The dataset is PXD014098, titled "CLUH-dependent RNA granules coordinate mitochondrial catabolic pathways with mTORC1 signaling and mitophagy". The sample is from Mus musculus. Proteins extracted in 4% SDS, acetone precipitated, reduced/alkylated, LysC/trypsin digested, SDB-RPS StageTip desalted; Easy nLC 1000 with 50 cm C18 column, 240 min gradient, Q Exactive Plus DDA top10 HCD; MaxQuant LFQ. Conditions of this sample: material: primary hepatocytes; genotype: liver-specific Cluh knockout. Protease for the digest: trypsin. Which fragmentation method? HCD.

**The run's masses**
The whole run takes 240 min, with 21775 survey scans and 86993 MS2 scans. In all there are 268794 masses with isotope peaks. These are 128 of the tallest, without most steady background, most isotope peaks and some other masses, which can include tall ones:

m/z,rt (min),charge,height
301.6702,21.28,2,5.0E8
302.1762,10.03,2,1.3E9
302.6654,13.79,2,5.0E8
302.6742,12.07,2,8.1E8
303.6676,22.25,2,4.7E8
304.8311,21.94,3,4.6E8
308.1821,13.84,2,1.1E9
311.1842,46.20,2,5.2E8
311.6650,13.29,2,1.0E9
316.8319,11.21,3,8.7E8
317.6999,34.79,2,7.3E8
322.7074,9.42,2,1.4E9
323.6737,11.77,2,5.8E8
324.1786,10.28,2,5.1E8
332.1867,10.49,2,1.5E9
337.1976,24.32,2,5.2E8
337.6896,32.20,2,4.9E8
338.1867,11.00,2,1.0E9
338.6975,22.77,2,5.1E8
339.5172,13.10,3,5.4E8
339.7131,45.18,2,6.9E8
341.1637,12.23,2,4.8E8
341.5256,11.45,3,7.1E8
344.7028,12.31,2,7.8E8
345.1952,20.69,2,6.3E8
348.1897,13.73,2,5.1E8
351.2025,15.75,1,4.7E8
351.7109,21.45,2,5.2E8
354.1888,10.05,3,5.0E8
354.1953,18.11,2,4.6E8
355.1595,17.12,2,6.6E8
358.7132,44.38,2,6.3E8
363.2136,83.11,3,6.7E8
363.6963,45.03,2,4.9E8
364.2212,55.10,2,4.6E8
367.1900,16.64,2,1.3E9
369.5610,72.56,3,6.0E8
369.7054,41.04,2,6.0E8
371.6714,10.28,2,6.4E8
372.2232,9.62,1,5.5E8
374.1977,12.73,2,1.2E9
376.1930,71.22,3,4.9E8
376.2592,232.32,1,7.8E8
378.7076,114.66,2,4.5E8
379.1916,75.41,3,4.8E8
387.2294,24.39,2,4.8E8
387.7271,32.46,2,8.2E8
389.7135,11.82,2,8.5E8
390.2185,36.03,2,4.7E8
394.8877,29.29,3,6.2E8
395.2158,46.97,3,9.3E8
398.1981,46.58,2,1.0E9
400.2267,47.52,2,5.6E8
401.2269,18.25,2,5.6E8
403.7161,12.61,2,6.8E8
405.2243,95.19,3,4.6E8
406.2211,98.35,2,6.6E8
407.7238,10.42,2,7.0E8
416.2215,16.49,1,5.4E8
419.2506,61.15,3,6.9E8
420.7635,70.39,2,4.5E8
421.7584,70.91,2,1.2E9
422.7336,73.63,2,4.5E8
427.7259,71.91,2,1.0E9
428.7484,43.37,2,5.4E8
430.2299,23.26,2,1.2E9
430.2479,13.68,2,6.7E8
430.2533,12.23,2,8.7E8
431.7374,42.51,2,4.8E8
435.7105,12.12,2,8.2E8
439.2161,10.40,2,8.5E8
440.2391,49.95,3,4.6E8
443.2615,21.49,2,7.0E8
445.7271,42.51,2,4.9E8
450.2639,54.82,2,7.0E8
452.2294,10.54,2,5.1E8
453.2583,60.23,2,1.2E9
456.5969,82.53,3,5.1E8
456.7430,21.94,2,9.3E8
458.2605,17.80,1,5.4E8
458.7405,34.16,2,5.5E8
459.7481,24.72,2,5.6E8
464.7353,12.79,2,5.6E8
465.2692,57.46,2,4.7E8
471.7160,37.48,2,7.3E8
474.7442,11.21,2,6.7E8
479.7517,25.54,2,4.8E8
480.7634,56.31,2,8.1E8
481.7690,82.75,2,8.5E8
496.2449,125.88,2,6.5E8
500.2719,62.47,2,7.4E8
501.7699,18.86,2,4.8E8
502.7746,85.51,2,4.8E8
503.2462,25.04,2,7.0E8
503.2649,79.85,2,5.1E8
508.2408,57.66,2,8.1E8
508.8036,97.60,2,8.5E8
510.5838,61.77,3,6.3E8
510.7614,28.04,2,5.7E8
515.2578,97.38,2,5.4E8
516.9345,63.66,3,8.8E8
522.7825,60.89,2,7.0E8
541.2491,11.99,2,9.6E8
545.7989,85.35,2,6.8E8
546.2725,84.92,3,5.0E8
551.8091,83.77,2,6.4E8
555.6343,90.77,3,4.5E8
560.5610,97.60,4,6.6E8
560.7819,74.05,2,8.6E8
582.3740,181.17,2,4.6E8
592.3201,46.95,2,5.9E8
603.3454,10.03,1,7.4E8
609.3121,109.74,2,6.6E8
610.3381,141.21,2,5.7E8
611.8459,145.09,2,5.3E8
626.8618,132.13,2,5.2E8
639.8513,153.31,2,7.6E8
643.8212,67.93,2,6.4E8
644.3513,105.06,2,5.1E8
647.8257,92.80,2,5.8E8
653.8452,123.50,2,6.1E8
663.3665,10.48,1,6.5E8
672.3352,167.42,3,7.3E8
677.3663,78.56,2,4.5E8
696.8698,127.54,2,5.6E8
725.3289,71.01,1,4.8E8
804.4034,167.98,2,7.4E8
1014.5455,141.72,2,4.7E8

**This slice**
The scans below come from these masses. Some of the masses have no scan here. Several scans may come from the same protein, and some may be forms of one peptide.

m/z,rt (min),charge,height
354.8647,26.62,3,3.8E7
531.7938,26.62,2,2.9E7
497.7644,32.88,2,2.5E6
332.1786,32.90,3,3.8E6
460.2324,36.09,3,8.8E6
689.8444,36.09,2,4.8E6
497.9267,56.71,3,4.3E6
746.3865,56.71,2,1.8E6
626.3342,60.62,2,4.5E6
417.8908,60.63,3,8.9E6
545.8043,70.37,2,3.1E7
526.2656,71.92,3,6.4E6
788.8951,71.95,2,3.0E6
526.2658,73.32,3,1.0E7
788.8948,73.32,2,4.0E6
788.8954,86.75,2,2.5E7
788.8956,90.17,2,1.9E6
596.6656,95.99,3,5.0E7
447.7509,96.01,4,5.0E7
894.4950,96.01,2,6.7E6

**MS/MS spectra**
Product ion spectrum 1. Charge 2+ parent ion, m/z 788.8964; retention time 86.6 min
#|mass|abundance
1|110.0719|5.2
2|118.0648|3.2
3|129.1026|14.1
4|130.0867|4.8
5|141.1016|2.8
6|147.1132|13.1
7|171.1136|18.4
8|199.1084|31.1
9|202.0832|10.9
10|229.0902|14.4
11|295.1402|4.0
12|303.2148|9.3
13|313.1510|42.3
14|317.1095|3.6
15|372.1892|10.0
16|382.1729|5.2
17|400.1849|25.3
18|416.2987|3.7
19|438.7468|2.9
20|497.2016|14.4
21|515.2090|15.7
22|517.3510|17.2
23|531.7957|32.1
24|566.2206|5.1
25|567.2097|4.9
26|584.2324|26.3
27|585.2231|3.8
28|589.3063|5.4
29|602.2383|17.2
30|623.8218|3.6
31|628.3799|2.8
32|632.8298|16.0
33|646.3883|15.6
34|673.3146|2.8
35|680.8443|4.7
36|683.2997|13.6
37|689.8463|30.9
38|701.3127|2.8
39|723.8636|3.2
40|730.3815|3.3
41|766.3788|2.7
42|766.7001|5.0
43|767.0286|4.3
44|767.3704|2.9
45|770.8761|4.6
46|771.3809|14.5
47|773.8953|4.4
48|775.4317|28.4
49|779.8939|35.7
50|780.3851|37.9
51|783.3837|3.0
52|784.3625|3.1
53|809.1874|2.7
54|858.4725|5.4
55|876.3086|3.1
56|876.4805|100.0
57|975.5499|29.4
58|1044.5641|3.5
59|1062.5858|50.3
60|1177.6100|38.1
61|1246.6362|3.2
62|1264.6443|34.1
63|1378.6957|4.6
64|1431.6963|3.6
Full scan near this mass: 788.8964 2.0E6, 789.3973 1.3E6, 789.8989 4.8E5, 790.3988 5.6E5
Putative peptide: [Formyl]-GLNSDSVTEETLRK (confidence 0.90)
From: Carbamoyl-phosphate synthase [ammonia], mitochondrial (Cps1, Q8C196)
Fragment ions: {"129.10": "y1-H2O", "130.09": "y1-NH3", "147.11": "y1", "171.11": "a2", "199.11": "b2", "202.08": "internal NS", "295.14": "b3-H2O", "303.21": "y2", "313.15": "b3", "317.11": "internal NSD", "372.19": "a4", "382.17": "b4-H2O", "400.18": "b4", "416.30": "y3", "438.75": "y7^2+", "497.20": "b5-H2O", "515.21": "b5", "517.35": "y4", "531.80": "y9^2+", "584.23": "b6-H2O", "585.22": "b6-NH3", "589.31": "y10^2+", "602.24": "b6", "623.82": "y11-H2O^2+", "628.38": "y5-H2O", "632.83": "y11^2+", "646.39": "y5", "673.31": "a7", "680.84": "y12-H2O^2+", "683.30": "b7-H2O", "689.85": "y12^2+", "701.31": "b7", "775.43": "y6", "779.89": "p-H2O^2+", "780.39": "p-NH3^2+", "858.47": "y7-H2O", "876.48": "y7", "975.55": "y8", "1044.56": "y9-H2O", "1062.59": "y9", "1177.61": "y10", "1246.64": "y11-H2O", "1264.64": "y11", "1378.70": "y12"}

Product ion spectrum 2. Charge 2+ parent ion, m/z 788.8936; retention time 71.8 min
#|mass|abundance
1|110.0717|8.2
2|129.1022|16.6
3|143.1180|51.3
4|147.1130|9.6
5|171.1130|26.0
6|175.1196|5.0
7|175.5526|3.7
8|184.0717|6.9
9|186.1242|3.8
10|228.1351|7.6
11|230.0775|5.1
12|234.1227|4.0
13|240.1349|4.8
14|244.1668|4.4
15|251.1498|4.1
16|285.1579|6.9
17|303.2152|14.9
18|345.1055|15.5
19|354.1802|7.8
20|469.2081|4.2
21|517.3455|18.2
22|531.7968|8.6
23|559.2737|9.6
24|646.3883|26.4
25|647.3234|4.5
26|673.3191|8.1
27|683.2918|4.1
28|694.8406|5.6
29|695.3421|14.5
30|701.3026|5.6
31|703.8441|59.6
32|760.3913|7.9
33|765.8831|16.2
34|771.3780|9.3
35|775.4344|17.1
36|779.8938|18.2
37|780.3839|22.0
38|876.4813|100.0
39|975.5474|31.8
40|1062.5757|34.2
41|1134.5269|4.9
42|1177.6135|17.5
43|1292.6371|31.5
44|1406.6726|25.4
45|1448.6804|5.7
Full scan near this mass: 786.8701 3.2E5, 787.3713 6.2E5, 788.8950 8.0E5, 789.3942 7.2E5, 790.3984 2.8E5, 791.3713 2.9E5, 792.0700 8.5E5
Same precursor as scan 1, but 15 min earlier. A modification may sit on another residue here, which would move the fragments between the two sites. Shared peaks include scan 1's y4, y5, y6, y7, y8, y9, y9^2+ and y10.
Putative peptide: GLNS[Formyl]DSVTEETLRK (confidence 0.90)
From: Carbamoyl-phosphate synthase [ammonia], mitochondrial (Cps1, Q8C196)
Fragment ions: {"129.10": "y1-H2O", "143.12": "a2", "147.11": "y1", "171.11": "b2", "228.14": "internal LN", "230.08": "internal NS[Formyl]", "285.16": "b3", "303.22": "y2", "345.11": "internal NS[Formyl]D", "517.35": "y4", "531.80": "y9^2+", "646.39": "y5", "673.32": "a7", "683.29": "b7-H2O", "694.84": "y12-H2O^2+", "695.34": "y12-NH3^2+", "701.30": "b7", "703.84": "y12^2+", "760.39": "y13^2+", "775.43": "y6", "779.89": "p-H2O^2+", "780.38": "p-NH3^2+", "876.48": "y7", "975.55": "y8", "1062.58": "y9", "1177.61": "y10", "1292.64": "y11", "1406.67": "y12"}

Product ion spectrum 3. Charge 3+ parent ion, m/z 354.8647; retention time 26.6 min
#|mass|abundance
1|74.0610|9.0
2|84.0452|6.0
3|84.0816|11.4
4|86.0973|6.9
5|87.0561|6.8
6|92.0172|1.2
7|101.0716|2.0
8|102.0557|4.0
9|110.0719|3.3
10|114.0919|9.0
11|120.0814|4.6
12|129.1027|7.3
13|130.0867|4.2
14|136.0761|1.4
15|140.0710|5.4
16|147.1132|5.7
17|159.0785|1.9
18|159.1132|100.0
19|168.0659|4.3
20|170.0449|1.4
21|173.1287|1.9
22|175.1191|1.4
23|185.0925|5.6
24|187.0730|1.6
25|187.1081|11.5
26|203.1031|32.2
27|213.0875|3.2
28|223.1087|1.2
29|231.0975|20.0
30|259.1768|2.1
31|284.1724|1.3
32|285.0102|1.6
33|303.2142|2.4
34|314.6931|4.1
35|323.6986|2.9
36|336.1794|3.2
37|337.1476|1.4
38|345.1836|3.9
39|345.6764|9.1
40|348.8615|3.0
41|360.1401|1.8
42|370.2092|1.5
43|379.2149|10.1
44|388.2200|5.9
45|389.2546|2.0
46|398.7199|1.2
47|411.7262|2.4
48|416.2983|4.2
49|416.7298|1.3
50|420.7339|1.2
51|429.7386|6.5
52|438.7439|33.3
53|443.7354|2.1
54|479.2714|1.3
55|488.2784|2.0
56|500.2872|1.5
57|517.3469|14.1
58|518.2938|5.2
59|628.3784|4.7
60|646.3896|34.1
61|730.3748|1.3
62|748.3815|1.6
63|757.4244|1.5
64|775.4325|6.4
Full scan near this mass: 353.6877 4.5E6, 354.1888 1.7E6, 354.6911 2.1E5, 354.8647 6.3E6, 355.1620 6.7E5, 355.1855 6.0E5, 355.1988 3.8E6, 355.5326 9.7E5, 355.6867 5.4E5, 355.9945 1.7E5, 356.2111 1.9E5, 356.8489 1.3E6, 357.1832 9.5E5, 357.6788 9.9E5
Relative to scan 2, this peptide measures about 514.20 Da lighter. Shared peaks include that scan's y1, y2, y4, y5 and y6. Shifted by that mass: scan 2's b7 to 187.11 (b2 here).
Putative peptide: SVTEETLRK (confidence 0.99)
From: Carbamoyl-phosphate synthase [ammonia], mitochondrial (Cps1, Q8C196)
Fragment ions: {"74.06": "y1^2+", "84.05": "imm E-H2O", "84.08": "imm K-NH3", "86.10": "imm L/I", "102.06": "imm E", "129.10": "y1-H2O", "130.09": "y1-NH3", "147.11": "y1", "159.11": "a2", "187.11": "b2", "203.10": "internal TE-CO", "213.09": "internal TE-H2O", "231.10": "internal TE", "259.18": "y4^2+", "303.21": "y2", "314.69": "y5-H2O^2+", "323.70": "y5^2+", "348.86": "p-H2O^3+", "360.14": "internal TEE", "379.21": "y6-H2O^2+", "388.22": "y6^2+", "416.30": "y3", "429.74": "y7-H2O^2+", "438.74": "y7^2+", "479.27": "y8-H2O^2+", "488.28": "y8^2+", "500.29": "internal ETLR", "517.35": "y4", "628.38": "y5-H2O", "646.39": "y5", "757.42": "y6-H2O", "775.43": "y6"}

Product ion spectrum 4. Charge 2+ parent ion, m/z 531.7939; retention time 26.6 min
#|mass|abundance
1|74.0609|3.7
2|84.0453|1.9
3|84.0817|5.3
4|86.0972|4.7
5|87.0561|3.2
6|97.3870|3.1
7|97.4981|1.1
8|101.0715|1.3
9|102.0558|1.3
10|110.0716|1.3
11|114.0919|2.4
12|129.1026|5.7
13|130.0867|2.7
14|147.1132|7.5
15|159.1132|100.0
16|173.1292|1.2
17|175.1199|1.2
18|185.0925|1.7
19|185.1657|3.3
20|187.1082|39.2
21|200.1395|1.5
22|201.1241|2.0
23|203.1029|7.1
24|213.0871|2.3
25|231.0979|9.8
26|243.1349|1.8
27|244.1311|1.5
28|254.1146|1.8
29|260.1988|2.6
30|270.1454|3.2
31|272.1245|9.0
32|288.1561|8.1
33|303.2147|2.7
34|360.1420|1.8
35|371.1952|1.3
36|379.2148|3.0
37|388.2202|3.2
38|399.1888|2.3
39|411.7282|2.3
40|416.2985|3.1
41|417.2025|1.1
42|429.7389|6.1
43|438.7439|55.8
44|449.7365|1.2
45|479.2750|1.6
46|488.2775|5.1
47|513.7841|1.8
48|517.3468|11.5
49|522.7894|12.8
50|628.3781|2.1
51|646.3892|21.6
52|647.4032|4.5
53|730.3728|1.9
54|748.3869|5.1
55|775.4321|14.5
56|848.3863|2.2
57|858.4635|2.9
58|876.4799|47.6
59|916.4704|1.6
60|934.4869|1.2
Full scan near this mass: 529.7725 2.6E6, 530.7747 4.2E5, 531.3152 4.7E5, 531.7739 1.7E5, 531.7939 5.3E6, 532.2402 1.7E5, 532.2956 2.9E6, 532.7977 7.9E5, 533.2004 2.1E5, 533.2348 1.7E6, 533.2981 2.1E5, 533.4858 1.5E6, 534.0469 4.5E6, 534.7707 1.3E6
The same neutral mass as scan 3, at another charge and at about the same time. Recurring here: that scan's y2, y3, y4, y5, y6, y6^2+, y7^2+ and y8^2+.
Putative peptide: SVTEETLRK (confidence 0.99)
From: Carbamoyl-phosphate synthase [ammonia], mitochondrial (Cps1, Q8C196)
Fragment ions: {"74.06": "imm T", "84.05": "imm E-H2O", "84.08": "imm K-NH3", "86.10": "imm L/I", "102.06": "imm E", "129.10": "y1-H2O", "130.09": "y1-NH3", "147.11": "y1", "159.11": "a2", "173.13": "internal VT-CO", "187.11": "b2", "201.12": "internal VT", "203.10": "internal TE-CO", "213.09": "internal TE-H2O", "231.10": "internal TE", "270.15": "b3-H2O", "288.16": "b3", "303.21": "y2", "360.14": "internal TEE", "379.21": "y6-H2O^2+", "388.22": "y6^2+", "399.19": "b4-H2O", "416.30": "y3", "417.20": "b4", "429.74": "y7-H2O^2+", "438.74": "y7^2+", "449.74": "b8-H2O^2+", "479.28": "y8-H2O^2+", "488.28": "y8^2+", "517.35": "y4", "522.79": "p-H2O^2+", "628.38": "y5-H2O", "646.39": "y5", "775.43": "y6", "858.46": "y7-H2O", "876.48": "y7", "916.47": "b8"}

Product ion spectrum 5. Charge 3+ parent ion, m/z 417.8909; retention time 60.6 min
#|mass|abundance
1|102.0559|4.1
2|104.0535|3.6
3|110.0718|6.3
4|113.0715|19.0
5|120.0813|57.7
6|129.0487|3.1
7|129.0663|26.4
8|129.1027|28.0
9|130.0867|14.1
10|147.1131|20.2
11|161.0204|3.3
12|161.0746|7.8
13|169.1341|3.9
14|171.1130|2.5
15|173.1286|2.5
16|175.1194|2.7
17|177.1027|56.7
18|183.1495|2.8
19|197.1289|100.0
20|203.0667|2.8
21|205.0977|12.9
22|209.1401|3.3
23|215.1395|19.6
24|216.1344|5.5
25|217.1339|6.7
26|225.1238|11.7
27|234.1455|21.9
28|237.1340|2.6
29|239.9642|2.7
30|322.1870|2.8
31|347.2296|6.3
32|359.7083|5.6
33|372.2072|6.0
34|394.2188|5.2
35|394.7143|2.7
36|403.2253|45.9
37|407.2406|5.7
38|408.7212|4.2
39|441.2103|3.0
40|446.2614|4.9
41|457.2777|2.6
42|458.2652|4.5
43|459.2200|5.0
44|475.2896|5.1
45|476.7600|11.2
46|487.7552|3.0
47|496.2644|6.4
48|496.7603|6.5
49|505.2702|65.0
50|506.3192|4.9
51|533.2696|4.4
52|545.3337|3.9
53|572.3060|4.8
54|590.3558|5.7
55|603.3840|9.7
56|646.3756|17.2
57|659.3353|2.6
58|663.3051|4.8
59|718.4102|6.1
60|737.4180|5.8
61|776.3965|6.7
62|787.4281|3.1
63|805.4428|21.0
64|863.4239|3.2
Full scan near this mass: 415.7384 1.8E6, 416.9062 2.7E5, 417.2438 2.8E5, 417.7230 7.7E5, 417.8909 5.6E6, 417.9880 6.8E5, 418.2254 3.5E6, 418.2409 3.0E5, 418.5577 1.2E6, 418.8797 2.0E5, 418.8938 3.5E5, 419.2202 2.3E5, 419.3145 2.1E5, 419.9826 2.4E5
Putative peptide: EIGFSDKQISK (confidence 0.99)
From: Carbamoyl-phosphate synthase [ammonia], mitochondrial (Cps1, Q8C196)
Fragment ions: {"102.06": "a1", "120.08": "imm F", "129.10": "y1-H2O", "130.09": "y1-NH3", "147.11": "y1", "171.11": "internal IG", "177.10": "internal GF-CO", "203.07": "internal SD", "205.10": "internal GF", "215.14": "a2", "216.13": "y2-H2O", "225.12": "b2-H2O", "234.15": "y2", "347.23": "y3", "359.71": "y6^2+", "394.22": "y7-H2O^2+", "394.71": "y7-NH3^2+", "403.23": "y7^2+", "457.28": "y4-H2O", "458.27": "y4-NH3", "459.22": "internal SDKQ", "475.29": "y4", "476.76": "y8^2+", "496.26": "y9-H2O^2+", "496.76": "y9-NH3^2+", "505.27": "y9^2+", "603.38": "y5", "718.41": "y6", "787.43": "y7-H2O", "805.44": "y7"}

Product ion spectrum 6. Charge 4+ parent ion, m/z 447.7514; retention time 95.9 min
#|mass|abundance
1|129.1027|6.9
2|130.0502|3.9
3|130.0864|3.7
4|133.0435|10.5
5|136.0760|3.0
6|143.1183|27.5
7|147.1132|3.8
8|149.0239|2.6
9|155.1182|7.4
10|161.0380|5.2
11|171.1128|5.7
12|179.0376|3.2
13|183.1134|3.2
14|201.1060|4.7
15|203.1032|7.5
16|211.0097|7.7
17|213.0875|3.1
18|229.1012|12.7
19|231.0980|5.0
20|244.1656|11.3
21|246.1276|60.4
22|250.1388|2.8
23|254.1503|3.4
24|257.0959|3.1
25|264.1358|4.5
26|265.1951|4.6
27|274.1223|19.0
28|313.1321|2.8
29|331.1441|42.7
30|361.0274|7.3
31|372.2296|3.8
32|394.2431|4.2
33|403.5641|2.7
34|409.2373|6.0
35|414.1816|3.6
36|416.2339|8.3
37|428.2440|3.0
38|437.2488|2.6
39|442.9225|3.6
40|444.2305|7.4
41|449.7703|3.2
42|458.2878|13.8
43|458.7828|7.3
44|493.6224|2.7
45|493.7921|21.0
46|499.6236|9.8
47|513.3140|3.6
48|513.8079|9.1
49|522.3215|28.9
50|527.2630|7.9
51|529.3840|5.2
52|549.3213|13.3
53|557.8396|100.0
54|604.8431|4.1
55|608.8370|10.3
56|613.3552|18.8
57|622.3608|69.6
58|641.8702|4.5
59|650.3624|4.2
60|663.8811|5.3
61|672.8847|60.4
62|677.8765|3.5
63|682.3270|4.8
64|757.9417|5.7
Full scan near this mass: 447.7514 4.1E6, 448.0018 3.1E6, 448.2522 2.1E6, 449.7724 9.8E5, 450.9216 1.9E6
Putative peptide: C[Carbamidomethyl]LGLTEAQTRELRLK (confidence 0.99)
From: Carbamoyl-phosphate synthase [ammonia], mitochondrial (Cps1, Q8C196)
Fragment ions: {"129.10": "y1-H2O", "130.09": "y1-NH3", "133.04": "a1", "143.12": "internal LG-CO", "147.11": "y1", "171.11": "internal LG", "203.10": "internal TE-CO", "213.09": "internal TE-H2O", "231.10": "internal TE", "246.13": "a2", "265.20": "y4^2+", "274.12": "b2", "313.13": "b3-H2O", "331.14": "b3", "372.23": "y9^3+", "416.23": "a4", "444.23": "b4", "458.29": "y7^2+", "513.31": "y8-H2O^2+", "513.81": "y8-NH3^2+", "522.32": "y8^2+", "527.26": "b5-H2O", "529.38": "y4", "549.32": "y9-NH3^2+", "557.84": "y9^2+", "613.36": "y10-H2O^2+", "622.36": "y10^2+", "663.88": "y11-H2O^2+", "672.88": "y11^2+", "757.94": "y13^2+"}

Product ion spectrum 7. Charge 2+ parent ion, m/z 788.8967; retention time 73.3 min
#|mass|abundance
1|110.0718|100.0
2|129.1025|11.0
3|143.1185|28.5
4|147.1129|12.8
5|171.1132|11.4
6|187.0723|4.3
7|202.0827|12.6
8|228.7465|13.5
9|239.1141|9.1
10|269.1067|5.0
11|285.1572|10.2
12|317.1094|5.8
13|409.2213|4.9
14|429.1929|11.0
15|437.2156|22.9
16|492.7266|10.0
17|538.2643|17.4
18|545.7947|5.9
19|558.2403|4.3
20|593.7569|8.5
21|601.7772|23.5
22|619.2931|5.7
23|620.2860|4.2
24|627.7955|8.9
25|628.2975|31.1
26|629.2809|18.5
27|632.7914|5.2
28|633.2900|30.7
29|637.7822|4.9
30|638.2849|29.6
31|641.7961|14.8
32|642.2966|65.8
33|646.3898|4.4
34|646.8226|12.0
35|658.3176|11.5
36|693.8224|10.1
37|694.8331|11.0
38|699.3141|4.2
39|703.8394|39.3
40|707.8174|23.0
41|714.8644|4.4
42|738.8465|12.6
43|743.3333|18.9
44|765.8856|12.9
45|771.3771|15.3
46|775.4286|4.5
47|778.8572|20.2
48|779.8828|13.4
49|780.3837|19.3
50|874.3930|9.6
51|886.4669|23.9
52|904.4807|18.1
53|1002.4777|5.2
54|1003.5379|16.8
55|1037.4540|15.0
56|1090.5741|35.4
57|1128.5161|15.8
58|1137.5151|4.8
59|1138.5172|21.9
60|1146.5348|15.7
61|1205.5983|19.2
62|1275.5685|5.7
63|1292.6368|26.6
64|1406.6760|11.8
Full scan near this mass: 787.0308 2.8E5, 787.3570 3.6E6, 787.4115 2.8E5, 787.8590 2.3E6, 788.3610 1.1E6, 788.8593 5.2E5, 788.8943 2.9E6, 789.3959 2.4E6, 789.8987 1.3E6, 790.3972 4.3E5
Same precursor as scan 1, but 13 min earlier. A modification may sit on another residue here, which would move the fragments between the two sites. Recurring here: scan 1's y1, y5 and y6.
Putative peptide: GLNSDSVT[Formyl]EETLRK (confidence 0.90)
From: Carbamoyl-phosphate synthase [ammonia], mitochondrial (Cps1, Q8C196)
Fragment ions: {"129.10": "y1-H2O", "143.12": "a2", "147.11": "y1", "171.11": "b2", "285.16": "b3", "317.11": "internal NSD", "545.79": "y9^2+", "646.39": "y5", "646.82": "y11^2+", "694.83": "y12-H2O^2+", "703.84": "y12^2+", "775.43": "y6", "779.88": "p-H2O^2+", "780.38": "p-NH3^2+", "886.47": "y7-H2O", "904.48": "y7", "1003.54": "y8", "1090.57": "y9", "1205.60": "y10", "1292.64": "y11", "1406.68": "y12"}

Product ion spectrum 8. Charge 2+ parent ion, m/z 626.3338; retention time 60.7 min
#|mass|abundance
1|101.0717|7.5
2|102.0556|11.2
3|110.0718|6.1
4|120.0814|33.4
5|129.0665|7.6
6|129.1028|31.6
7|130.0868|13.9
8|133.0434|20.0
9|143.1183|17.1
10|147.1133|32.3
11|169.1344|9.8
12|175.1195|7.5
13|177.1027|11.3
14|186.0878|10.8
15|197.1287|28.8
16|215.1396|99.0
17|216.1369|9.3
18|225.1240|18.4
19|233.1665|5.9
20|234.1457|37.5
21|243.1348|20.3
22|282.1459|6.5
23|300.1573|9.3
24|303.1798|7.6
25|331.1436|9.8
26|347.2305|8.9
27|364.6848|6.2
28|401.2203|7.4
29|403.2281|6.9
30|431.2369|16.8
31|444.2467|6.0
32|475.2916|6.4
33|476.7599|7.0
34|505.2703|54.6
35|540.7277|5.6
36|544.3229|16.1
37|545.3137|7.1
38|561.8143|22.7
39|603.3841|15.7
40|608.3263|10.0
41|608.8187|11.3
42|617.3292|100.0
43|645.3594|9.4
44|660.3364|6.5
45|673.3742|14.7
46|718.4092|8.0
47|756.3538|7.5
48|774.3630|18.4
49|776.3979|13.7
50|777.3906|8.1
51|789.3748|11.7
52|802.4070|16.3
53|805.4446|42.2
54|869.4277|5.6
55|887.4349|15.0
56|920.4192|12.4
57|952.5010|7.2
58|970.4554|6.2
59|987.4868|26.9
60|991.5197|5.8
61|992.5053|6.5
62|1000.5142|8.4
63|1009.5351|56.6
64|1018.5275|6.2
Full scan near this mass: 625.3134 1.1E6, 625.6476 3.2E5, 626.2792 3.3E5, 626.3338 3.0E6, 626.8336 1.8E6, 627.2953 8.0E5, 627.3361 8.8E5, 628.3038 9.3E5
The same neutral mass as scan 5, at another charge and at about the same time. Recurring here: that scan's y3, y4, y5, y6, y7, y7^2+, y8^2+ and y9^2+.
Putative peptide: EIGFSDKQISK (confidence 0.99)
From: Carbamoyl-phosphate synthase [ammonia], mitochondrial (Cps1, Q8C196)
Fragment ions: {"101.07": "imm Q", "102.06": "a1", "120.08": "imm F", "129.10": "y1-H2O", "130.09": "y1-NH3", "147.11": "y1", "215.14": "a2", "216.14": "y2-H2O", "225.12": "b2-H2O", "234.15": "y2", "243.13": "b2", "282.15": "b3-H2O", "300.16": "b3", "347.23": "y3", "403.23": "y7^2+", "475.29": "y4", "476.76": "y8^2+", "505.27": "y9^2+", "561.81": "y10^2+", "603.38": "y5", "617.33": "p-H2O^2+", "718.41": "y6", "805.44": "y7", "887.43": "b8-H2O", "991.52": "y9-H2O", "992.51": "y9-NH3", "1000.51": "b9-H2O", "1009.54": "y9", "1018.53": "b9"}
Further peaks fit a co-eluting peptide: KLSDDNTIGQEEIQQR, charge 3, m/z 625.31; its peaks: y1 175.12, y2 303.18, y3 431.24, b4 444.25, y4 544.32, b7 774.36, y6 802.41, y8 987.49

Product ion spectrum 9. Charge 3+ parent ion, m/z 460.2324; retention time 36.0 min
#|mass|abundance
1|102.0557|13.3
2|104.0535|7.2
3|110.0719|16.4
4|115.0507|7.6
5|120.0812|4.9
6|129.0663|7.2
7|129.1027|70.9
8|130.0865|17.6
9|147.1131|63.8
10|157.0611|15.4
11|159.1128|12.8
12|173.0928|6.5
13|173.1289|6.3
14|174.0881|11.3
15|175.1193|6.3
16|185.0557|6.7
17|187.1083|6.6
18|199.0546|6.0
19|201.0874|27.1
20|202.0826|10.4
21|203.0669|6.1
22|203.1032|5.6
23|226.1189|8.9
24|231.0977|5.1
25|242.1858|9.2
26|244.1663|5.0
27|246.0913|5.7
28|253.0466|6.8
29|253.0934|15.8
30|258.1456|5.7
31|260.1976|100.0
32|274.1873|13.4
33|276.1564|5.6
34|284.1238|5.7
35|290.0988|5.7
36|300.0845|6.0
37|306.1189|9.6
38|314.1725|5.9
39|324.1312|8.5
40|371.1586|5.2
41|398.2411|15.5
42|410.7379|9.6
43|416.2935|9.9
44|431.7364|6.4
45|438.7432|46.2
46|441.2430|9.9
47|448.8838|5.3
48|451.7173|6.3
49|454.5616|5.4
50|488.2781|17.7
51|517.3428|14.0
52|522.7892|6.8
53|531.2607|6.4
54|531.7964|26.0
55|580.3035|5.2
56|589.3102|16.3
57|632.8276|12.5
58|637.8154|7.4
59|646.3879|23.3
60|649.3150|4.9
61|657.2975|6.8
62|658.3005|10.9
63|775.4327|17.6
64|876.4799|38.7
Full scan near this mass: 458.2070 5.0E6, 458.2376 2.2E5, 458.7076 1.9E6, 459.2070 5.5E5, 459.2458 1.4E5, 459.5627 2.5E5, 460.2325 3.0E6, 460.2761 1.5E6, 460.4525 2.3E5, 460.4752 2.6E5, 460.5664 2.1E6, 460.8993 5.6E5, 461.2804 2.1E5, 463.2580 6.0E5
Relative to scan 4, the neutral mass is about 316.10 Da heavier. Recurring here: scan 4's y1, y3, y4, y5, y6, y7, y7^2+ and y8^2+.
Putative peptide: NSDSVTEETLRK (confidence 0.99)
From: Carbamoyl-phosphate synthase [ammonia], mitochondrial (Cps1, Q8C196)
Fragment ions: {"102.06": "imm E", "129.10": "y1-H2O", "130.09": "y1-NH3", "147.11": "y1", "174.09": "a2", "185.06": "b2-NH3", "202.08": "b2", "290.10": "internal SDS", "300.08": "b3-NH3", "416.29": "y3", "438.74": "y7^2+", "454.56": "p-NH3^3+", "488.28": "y8^2+", "517.34": "y4", "522.79": "y9-H2O^2+", "531.80": "y9^2+", "580.30": "y10-H2O^2+", "589.31": "y10^2+", "632.83": "y11^2+", "646.39": "y5", "775.43": "y6", "876.48": "y7"}

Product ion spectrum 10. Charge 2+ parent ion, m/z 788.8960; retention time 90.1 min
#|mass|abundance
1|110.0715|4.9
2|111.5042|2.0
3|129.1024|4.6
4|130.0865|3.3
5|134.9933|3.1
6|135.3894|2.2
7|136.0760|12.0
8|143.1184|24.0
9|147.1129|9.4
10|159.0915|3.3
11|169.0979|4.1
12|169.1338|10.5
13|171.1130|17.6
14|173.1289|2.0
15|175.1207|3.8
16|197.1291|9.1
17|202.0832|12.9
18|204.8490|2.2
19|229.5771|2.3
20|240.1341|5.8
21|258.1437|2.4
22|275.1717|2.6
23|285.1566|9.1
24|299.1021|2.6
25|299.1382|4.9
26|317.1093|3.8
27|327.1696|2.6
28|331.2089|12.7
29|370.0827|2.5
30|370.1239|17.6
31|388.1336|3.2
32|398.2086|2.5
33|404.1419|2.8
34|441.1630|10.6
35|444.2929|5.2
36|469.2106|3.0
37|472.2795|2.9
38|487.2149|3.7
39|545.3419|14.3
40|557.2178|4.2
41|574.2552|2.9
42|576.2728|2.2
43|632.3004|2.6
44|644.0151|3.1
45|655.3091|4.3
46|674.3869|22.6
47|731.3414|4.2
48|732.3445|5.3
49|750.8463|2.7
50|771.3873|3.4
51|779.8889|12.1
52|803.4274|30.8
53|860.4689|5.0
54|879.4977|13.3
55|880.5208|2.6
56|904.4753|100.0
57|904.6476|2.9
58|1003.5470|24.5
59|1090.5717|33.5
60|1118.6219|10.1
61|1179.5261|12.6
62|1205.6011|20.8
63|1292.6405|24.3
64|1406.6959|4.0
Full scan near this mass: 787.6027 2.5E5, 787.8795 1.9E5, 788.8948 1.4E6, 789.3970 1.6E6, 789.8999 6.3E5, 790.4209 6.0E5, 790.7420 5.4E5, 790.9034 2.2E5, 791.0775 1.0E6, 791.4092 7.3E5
Putative peptide: no confident match

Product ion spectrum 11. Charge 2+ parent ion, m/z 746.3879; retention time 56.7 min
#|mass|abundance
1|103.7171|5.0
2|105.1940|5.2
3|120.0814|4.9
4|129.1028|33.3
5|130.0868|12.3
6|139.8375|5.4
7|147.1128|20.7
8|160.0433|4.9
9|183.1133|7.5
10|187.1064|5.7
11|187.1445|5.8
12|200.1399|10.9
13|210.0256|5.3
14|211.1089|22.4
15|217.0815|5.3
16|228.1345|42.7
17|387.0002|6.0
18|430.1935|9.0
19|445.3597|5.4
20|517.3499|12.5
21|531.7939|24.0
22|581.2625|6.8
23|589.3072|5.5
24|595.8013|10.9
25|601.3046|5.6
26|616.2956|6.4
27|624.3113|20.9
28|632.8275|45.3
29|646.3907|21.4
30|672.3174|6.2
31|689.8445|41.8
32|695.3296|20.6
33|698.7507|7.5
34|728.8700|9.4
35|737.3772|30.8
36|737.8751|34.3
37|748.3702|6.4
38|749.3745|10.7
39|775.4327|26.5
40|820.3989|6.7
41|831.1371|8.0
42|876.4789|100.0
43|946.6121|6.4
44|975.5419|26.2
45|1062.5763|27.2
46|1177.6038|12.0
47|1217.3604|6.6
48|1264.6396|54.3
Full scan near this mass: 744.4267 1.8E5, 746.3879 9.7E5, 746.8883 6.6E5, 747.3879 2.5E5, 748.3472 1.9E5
Relative to scan 9, the neutral mass is about 113.09 Da heavier. Shared peaks include that scan's y1, y4, y5, y6, y7, y9^2+, y10^2+ and y11^2+.
Putative peptide: LNSDSVTEETLRK (confidence 0.99)
From: Carbamoyl-phosphate synthase [ammonia], mitochondrial (Cps1, Q8C196)
Fragment ions: {"129.10": "y1-H2O", "130.09": "y1-NH3", "147.11": "y1", "187.11": "internal SV", "200.14": "a2", "211.11": "b2-NH3", "228.13": "b2", "430.19": "b4", "517.35": "y4", "531.79": "y9^2+", "589.31": "y10^2+", "616.30": "b6", "624.31": "y11-NH3^2+", "632.83": "y11^2+", "646.39": "y5", "689.84": "y12^2+", "737.38": "p-H2O^2+", "737.88": "p-NH3^2+", "775.43": "y6", "876.48": "y7", "975.54": "y8", "1062.58": "y9", "1177.60": "y10", "1264.64": "y11"}

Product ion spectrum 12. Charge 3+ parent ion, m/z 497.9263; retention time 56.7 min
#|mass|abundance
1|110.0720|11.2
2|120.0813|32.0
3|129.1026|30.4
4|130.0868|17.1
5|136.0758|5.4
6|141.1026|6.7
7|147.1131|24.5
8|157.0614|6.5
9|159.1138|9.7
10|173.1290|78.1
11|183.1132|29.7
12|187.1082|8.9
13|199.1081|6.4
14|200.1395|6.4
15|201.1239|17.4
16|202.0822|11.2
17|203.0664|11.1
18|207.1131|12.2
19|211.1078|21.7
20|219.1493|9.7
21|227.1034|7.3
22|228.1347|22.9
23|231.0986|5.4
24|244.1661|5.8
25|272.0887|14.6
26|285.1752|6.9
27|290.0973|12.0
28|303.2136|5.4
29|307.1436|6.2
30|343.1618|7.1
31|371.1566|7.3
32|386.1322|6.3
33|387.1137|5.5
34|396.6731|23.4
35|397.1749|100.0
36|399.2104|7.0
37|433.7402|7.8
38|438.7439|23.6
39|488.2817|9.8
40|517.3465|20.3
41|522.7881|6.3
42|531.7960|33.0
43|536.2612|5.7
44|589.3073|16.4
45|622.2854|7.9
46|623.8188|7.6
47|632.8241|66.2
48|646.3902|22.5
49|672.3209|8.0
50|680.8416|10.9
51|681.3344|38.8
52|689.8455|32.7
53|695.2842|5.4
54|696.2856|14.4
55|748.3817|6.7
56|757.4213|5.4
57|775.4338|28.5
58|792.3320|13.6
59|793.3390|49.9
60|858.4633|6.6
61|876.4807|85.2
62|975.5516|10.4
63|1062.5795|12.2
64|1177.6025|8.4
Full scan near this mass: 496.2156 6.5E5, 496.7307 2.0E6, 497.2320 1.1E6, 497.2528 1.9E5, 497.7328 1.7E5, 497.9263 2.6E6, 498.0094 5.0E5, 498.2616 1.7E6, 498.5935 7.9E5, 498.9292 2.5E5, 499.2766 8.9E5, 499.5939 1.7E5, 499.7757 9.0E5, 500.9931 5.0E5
Same neutral mass as scan 11, at another charge and at about the same time. Shared peaks include that scan's y7, y8, y9, y9^2+, y10, y10^2+, y11^2+ and y12^2+.
Putative peptide: LNSDSVTEETLRK (confidence 0.99)
From: Carbamoyl-phosphate synthase [ammonia], mitochondrial (Cps1, Q8C196)
Fragment ions: {"129.10": "y1-H2O", "130.09": "y1-NH3", "147.11": "y1", "159.11": "internal SV-CO", "173.13": "internal VT-CO", "183.11": "internal VT-H2O", "187.11": "internal SV", "200.14": "a2", "201.12": "internal VT", "202.08": "internal NS", "203.07": "internal SD", "211.11": "b2-NH3", "228.13": "b2", "231.10": "internal TE", "272.09": "internal SDS-H2O", "290.10": "internal SDS", "303.21": "y2", "438.74": "y7^2+", "488.28": "y8^2+", "517.35": "y4", "522.79": "y9-H2O^2+", "531.80": "y9^2+", "589.31": "y10^2+", "623.82": "y11-H2O^2+", "632.82": "y11^2+", "646.39": "y5", "680.84": "y12-H2O^2+", "681.33": "y12-NH3^2+", "689.85": "y12^2+", "757.42": "y6-H2O", "775.43": "y6", "858.46": "y7-H2O", "876.48": "y7", "975.55": "y8", "1062.58": "y9", "1177.60": "y10"}

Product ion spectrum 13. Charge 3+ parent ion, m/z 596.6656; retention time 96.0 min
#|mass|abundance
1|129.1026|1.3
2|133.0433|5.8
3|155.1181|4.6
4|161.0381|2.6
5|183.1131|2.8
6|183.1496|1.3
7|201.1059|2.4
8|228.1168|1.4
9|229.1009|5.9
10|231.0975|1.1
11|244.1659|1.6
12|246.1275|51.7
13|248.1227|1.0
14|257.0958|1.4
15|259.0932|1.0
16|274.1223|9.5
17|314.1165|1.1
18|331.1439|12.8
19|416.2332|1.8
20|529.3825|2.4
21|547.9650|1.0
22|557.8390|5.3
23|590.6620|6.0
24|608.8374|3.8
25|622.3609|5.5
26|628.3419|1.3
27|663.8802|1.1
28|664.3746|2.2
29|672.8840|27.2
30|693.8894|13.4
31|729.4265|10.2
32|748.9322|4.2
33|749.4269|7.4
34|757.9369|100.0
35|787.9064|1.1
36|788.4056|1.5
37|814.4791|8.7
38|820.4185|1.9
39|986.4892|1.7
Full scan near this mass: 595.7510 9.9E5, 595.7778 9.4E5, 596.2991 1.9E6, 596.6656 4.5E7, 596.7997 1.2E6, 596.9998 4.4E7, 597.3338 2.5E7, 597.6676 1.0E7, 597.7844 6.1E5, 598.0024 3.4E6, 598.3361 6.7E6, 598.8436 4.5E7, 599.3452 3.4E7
Same neutral mass as scan 6, at another charge and at about the same time. Recurring here: that scan's b2, b3, y4, y9^2+, y10^2+, y11^2+ and y13^2+.
Putative peptide: C[Carbamidomethyl]LGLTEAQTRELRLK (confidence 0.99)
From: Carbamoyl-phosphate synthase [ammonia], mitochondrial (Cps1, Q8C196)
Fragment ions: {"129.10": "y1-H2O", "133.04": "a1", "231.10": "internal TE", "246.13": "a2", "274.12": "b2", "331.14": "b3", "529.38": "y4", "557.84": "y9^2+", "590.66": "p-H2O^3+", "622.36": "y10^2+", "663.88": "y11-H2O^2+", "664.37": "y11-NH3^2+", "672.88": "y11^2+", "729.43": "y12^2+", "748.93": "y13-H2O^2+", "749.43": "y13-NH3^2+", "757.94": "y13^2+", "814.48": "y14^2+"}

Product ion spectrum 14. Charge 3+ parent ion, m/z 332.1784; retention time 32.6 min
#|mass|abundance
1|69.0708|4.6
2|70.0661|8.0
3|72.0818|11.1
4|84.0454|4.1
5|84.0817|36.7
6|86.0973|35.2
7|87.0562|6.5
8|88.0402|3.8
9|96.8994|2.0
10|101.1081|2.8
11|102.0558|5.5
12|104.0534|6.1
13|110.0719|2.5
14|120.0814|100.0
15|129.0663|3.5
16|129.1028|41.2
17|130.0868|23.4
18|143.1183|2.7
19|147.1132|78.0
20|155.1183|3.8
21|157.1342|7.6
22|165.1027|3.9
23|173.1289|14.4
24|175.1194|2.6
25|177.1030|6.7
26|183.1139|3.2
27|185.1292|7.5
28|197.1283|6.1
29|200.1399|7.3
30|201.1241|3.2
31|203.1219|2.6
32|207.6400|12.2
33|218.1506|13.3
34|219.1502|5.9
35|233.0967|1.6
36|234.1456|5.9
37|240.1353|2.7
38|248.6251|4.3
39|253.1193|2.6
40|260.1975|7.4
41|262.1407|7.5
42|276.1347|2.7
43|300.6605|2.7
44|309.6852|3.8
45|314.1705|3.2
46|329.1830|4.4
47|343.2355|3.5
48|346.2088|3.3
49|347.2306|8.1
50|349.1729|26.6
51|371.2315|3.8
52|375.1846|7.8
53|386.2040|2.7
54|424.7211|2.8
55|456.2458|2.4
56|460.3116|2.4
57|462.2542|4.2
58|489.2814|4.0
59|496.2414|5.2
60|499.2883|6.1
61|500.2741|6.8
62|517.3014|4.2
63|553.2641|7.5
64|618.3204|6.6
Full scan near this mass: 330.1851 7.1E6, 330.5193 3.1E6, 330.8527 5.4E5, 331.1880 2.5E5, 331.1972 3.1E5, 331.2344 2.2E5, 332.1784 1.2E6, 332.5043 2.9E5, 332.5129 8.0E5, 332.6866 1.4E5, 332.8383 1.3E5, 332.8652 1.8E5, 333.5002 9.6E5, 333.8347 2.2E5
Putative peptide: AKEIGFSDK (confidence 0.99)
From: Carbamoyl-phosphate synthase [ammonia], mitochondrial (Cps1, Q8C196)
Fragment ions: {"84.05": "imm E-H2O", "84.08": "imm K-NH3", "86.10": "imm L/I", "88.04": "imm D", "101.11": "imm K", "102.06": "imm E", "120.08": "imm F", "129.10": "y1-H2O", "130.09": "y1-NH3", "147.11": "y1", "183.11": "b2-NH3", "200.14": "b2", "248.63": "y4^2+", "262.14": "y2", "329.18": "b3", "349.17": "y3", "371.23": "internal KEI", "496.24": "y4", "499.29": "b5", "553.26": "y5"}

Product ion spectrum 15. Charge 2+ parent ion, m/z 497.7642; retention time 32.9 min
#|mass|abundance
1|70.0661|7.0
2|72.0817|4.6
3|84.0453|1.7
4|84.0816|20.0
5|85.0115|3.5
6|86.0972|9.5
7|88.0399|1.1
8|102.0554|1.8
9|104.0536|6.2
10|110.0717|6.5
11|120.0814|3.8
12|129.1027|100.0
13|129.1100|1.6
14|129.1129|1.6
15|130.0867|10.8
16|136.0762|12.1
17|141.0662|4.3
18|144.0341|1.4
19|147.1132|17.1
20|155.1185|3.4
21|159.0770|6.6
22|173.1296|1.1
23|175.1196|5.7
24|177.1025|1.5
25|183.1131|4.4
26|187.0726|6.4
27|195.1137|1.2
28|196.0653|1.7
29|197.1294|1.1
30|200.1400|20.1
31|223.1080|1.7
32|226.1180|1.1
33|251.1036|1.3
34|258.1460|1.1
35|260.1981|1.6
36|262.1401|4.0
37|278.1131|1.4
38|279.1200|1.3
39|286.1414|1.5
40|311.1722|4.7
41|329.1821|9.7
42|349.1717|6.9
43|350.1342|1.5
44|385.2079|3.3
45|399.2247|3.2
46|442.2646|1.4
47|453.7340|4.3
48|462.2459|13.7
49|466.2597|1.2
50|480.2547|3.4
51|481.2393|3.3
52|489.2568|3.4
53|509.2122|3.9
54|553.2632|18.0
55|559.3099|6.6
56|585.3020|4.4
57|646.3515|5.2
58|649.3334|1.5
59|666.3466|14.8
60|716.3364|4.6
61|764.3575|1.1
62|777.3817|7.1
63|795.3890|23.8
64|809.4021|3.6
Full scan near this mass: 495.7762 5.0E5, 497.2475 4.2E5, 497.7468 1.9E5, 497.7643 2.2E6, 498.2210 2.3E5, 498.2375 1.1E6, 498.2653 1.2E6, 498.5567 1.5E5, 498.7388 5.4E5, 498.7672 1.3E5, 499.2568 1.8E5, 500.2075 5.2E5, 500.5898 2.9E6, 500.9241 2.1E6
The same neutral mass as scan 14, in a different charge state and at about the same time. Recurring here: scan 14's b2, b3, y1, y2, y3 and y5.
Putative peptide: AKEIGFSDK (confidence 0.99)
From: Carbamoyl-phosphate synthase [ammonia], mitochondrial (Cps1, Q8C196)
Fragment ions: {"84.05": "imm E-H2O", "84.08": "imm K-NH3", "86.10": "imm L/I", "88.04": "imm D", "102.06": "imm E", "120.08": "imm F", "129.10": "y1-H2O", "130.09": "y1-NH3", "147.11": "y1", "183.11": "b2-NH3", "200.14": "b2", "258.15": "internal KE", "262.14": "y2", "311.17": "b3-H2O", "329.18": "b3", "349.17": "y3", "350.13": "internal FSD", "442.26": "b4", "453.73": "y8-NH3^2+", "462.25": "y8^2+", "553.26": "y5", "646.35": "b6", "666.35": "y6", "777.38": "y7-H2O", "795.39": "y7"}

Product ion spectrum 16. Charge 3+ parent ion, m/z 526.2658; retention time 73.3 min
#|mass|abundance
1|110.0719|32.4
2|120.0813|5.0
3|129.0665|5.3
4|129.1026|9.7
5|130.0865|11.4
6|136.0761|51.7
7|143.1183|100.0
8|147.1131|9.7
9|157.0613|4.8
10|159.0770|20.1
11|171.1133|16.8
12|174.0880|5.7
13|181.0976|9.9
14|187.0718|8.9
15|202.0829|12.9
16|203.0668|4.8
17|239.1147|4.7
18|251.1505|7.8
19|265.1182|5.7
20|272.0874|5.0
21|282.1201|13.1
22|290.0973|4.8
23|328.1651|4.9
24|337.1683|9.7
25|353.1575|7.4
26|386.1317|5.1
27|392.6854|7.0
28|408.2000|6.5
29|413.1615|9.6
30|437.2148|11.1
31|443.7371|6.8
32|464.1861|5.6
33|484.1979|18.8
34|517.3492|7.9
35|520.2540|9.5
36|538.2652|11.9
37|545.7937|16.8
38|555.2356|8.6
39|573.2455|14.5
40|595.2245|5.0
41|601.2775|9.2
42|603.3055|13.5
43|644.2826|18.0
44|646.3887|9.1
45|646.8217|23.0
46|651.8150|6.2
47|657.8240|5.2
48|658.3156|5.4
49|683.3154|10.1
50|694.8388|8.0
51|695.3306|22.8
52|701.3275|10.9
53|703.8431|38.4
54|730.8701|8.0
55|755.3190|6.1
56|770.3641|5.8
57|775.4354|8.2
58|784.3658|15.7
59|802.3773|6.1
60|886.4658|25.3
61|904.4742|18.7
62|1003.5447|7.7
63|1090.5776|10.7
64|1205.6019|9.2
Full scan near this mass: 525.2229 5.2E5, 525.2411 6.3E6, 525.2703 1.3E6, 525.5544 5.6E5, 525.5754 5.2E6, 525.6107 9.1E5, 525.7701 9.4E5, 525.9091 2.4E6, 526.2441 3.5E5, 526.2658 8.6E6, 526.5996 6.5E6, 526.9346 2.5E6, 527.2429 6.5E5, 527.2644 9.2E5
The same neutral mass as scan 1, in a different charge state, but 13 min earlier. A modification may sit on another residue here, which would move the fragments between the two sites. Recurring here: that scan's y1, y4, y5 and y6.
Putative peptide: GLNSDSVT[Formyl]EETLRK (confidence 0.90)
From: Carbamoyl-phosphate synthase [ammonia], mitochondrial (Cps1, Q8C196)
Fragment ions: {"129.10": "y1-H2O", "130.09": "y1-NH3", "143.12": "a2", "147.11": "y1", "171.11": "b2", "174.09": "internal NS-CO", "202.08": "internal NS", "203.07": "internal SD", "272.09": "internal SDS-H2O", "290.10": "internal SDS", "443.74": "y7-H2O^2+", "517.35": "y4", "545.79": "y9^2+", "603.31": "y10^2+", "646.39": "y5", "646.82": "y11^2+", "694.84": "y12-H2O^2+", "695.33": "y12-NH3^2+", "703.84": "y12^2+", "775.44": "y6", "886.47": "y7-H2O", "904.47": "y7", "1003.54": "y8", "1090.58": "y9", "1205.60": "y10"}

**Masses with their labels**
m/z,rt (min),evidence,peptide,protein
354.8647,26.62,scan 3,SVTEETLRK,Cps1
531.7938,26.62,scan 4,SVTEETLRK,Cps1
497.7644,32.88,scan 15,AKEIGFSDK,Cps1
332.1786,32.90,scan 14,AKEIGFSDK,Cps1
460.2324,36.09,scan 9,NSDSVTEETLRK,Cps1
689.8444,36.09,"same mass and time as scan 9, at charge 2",NSDSVTEETLRK,Cps1
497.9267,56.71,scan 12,LNSDSVTEETLRK,Cps1
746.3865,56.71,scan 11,LNSDSVTEETLRK,Cps1
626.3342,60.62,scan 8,EIGFSDKQISK,Cps1
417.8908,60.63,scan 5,EIGFSDKQISK,Cps1
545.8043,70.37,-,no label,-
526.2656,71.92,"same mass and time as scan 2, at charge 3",GLNS[Formyl]DSVTEETLRK,Cps1
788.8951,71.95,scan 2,GLNS[Formyl]DSVTEETLRK,Cps1
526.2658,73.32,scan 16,GLNSDSVT[Formyl]EETLRK,Cps1
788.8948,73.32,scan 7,GLNSDSVT[Formyl]EETLRK,Cps1
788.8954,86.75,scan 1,[Formyl]-GLNSDSVTEETLRK,Cps1
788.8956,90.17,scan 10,no label,-
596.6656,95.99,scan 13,C[Carbamidomethyl]LGLTEAQTRELRLK,Cps1
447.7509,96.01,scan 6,C[Carbamidomethyl]LGLTEAQTRELRLK,Cps1
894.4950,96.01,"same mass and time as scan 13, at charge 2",C[Carbamidomethyl]LGLTEAQTRELRLK,Cps1

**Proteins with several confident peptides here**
- Scans 1, 2, 3, 4, 5, 6, 7, 8, 9, 11, 12, 13, 14, 15 and 16: 7 peptides of Carbamoyl-phosphate synthase [ammonia], mitochondrial (Cps1, Q8C196). These scans cover residues 893-934 of its 1500 residues.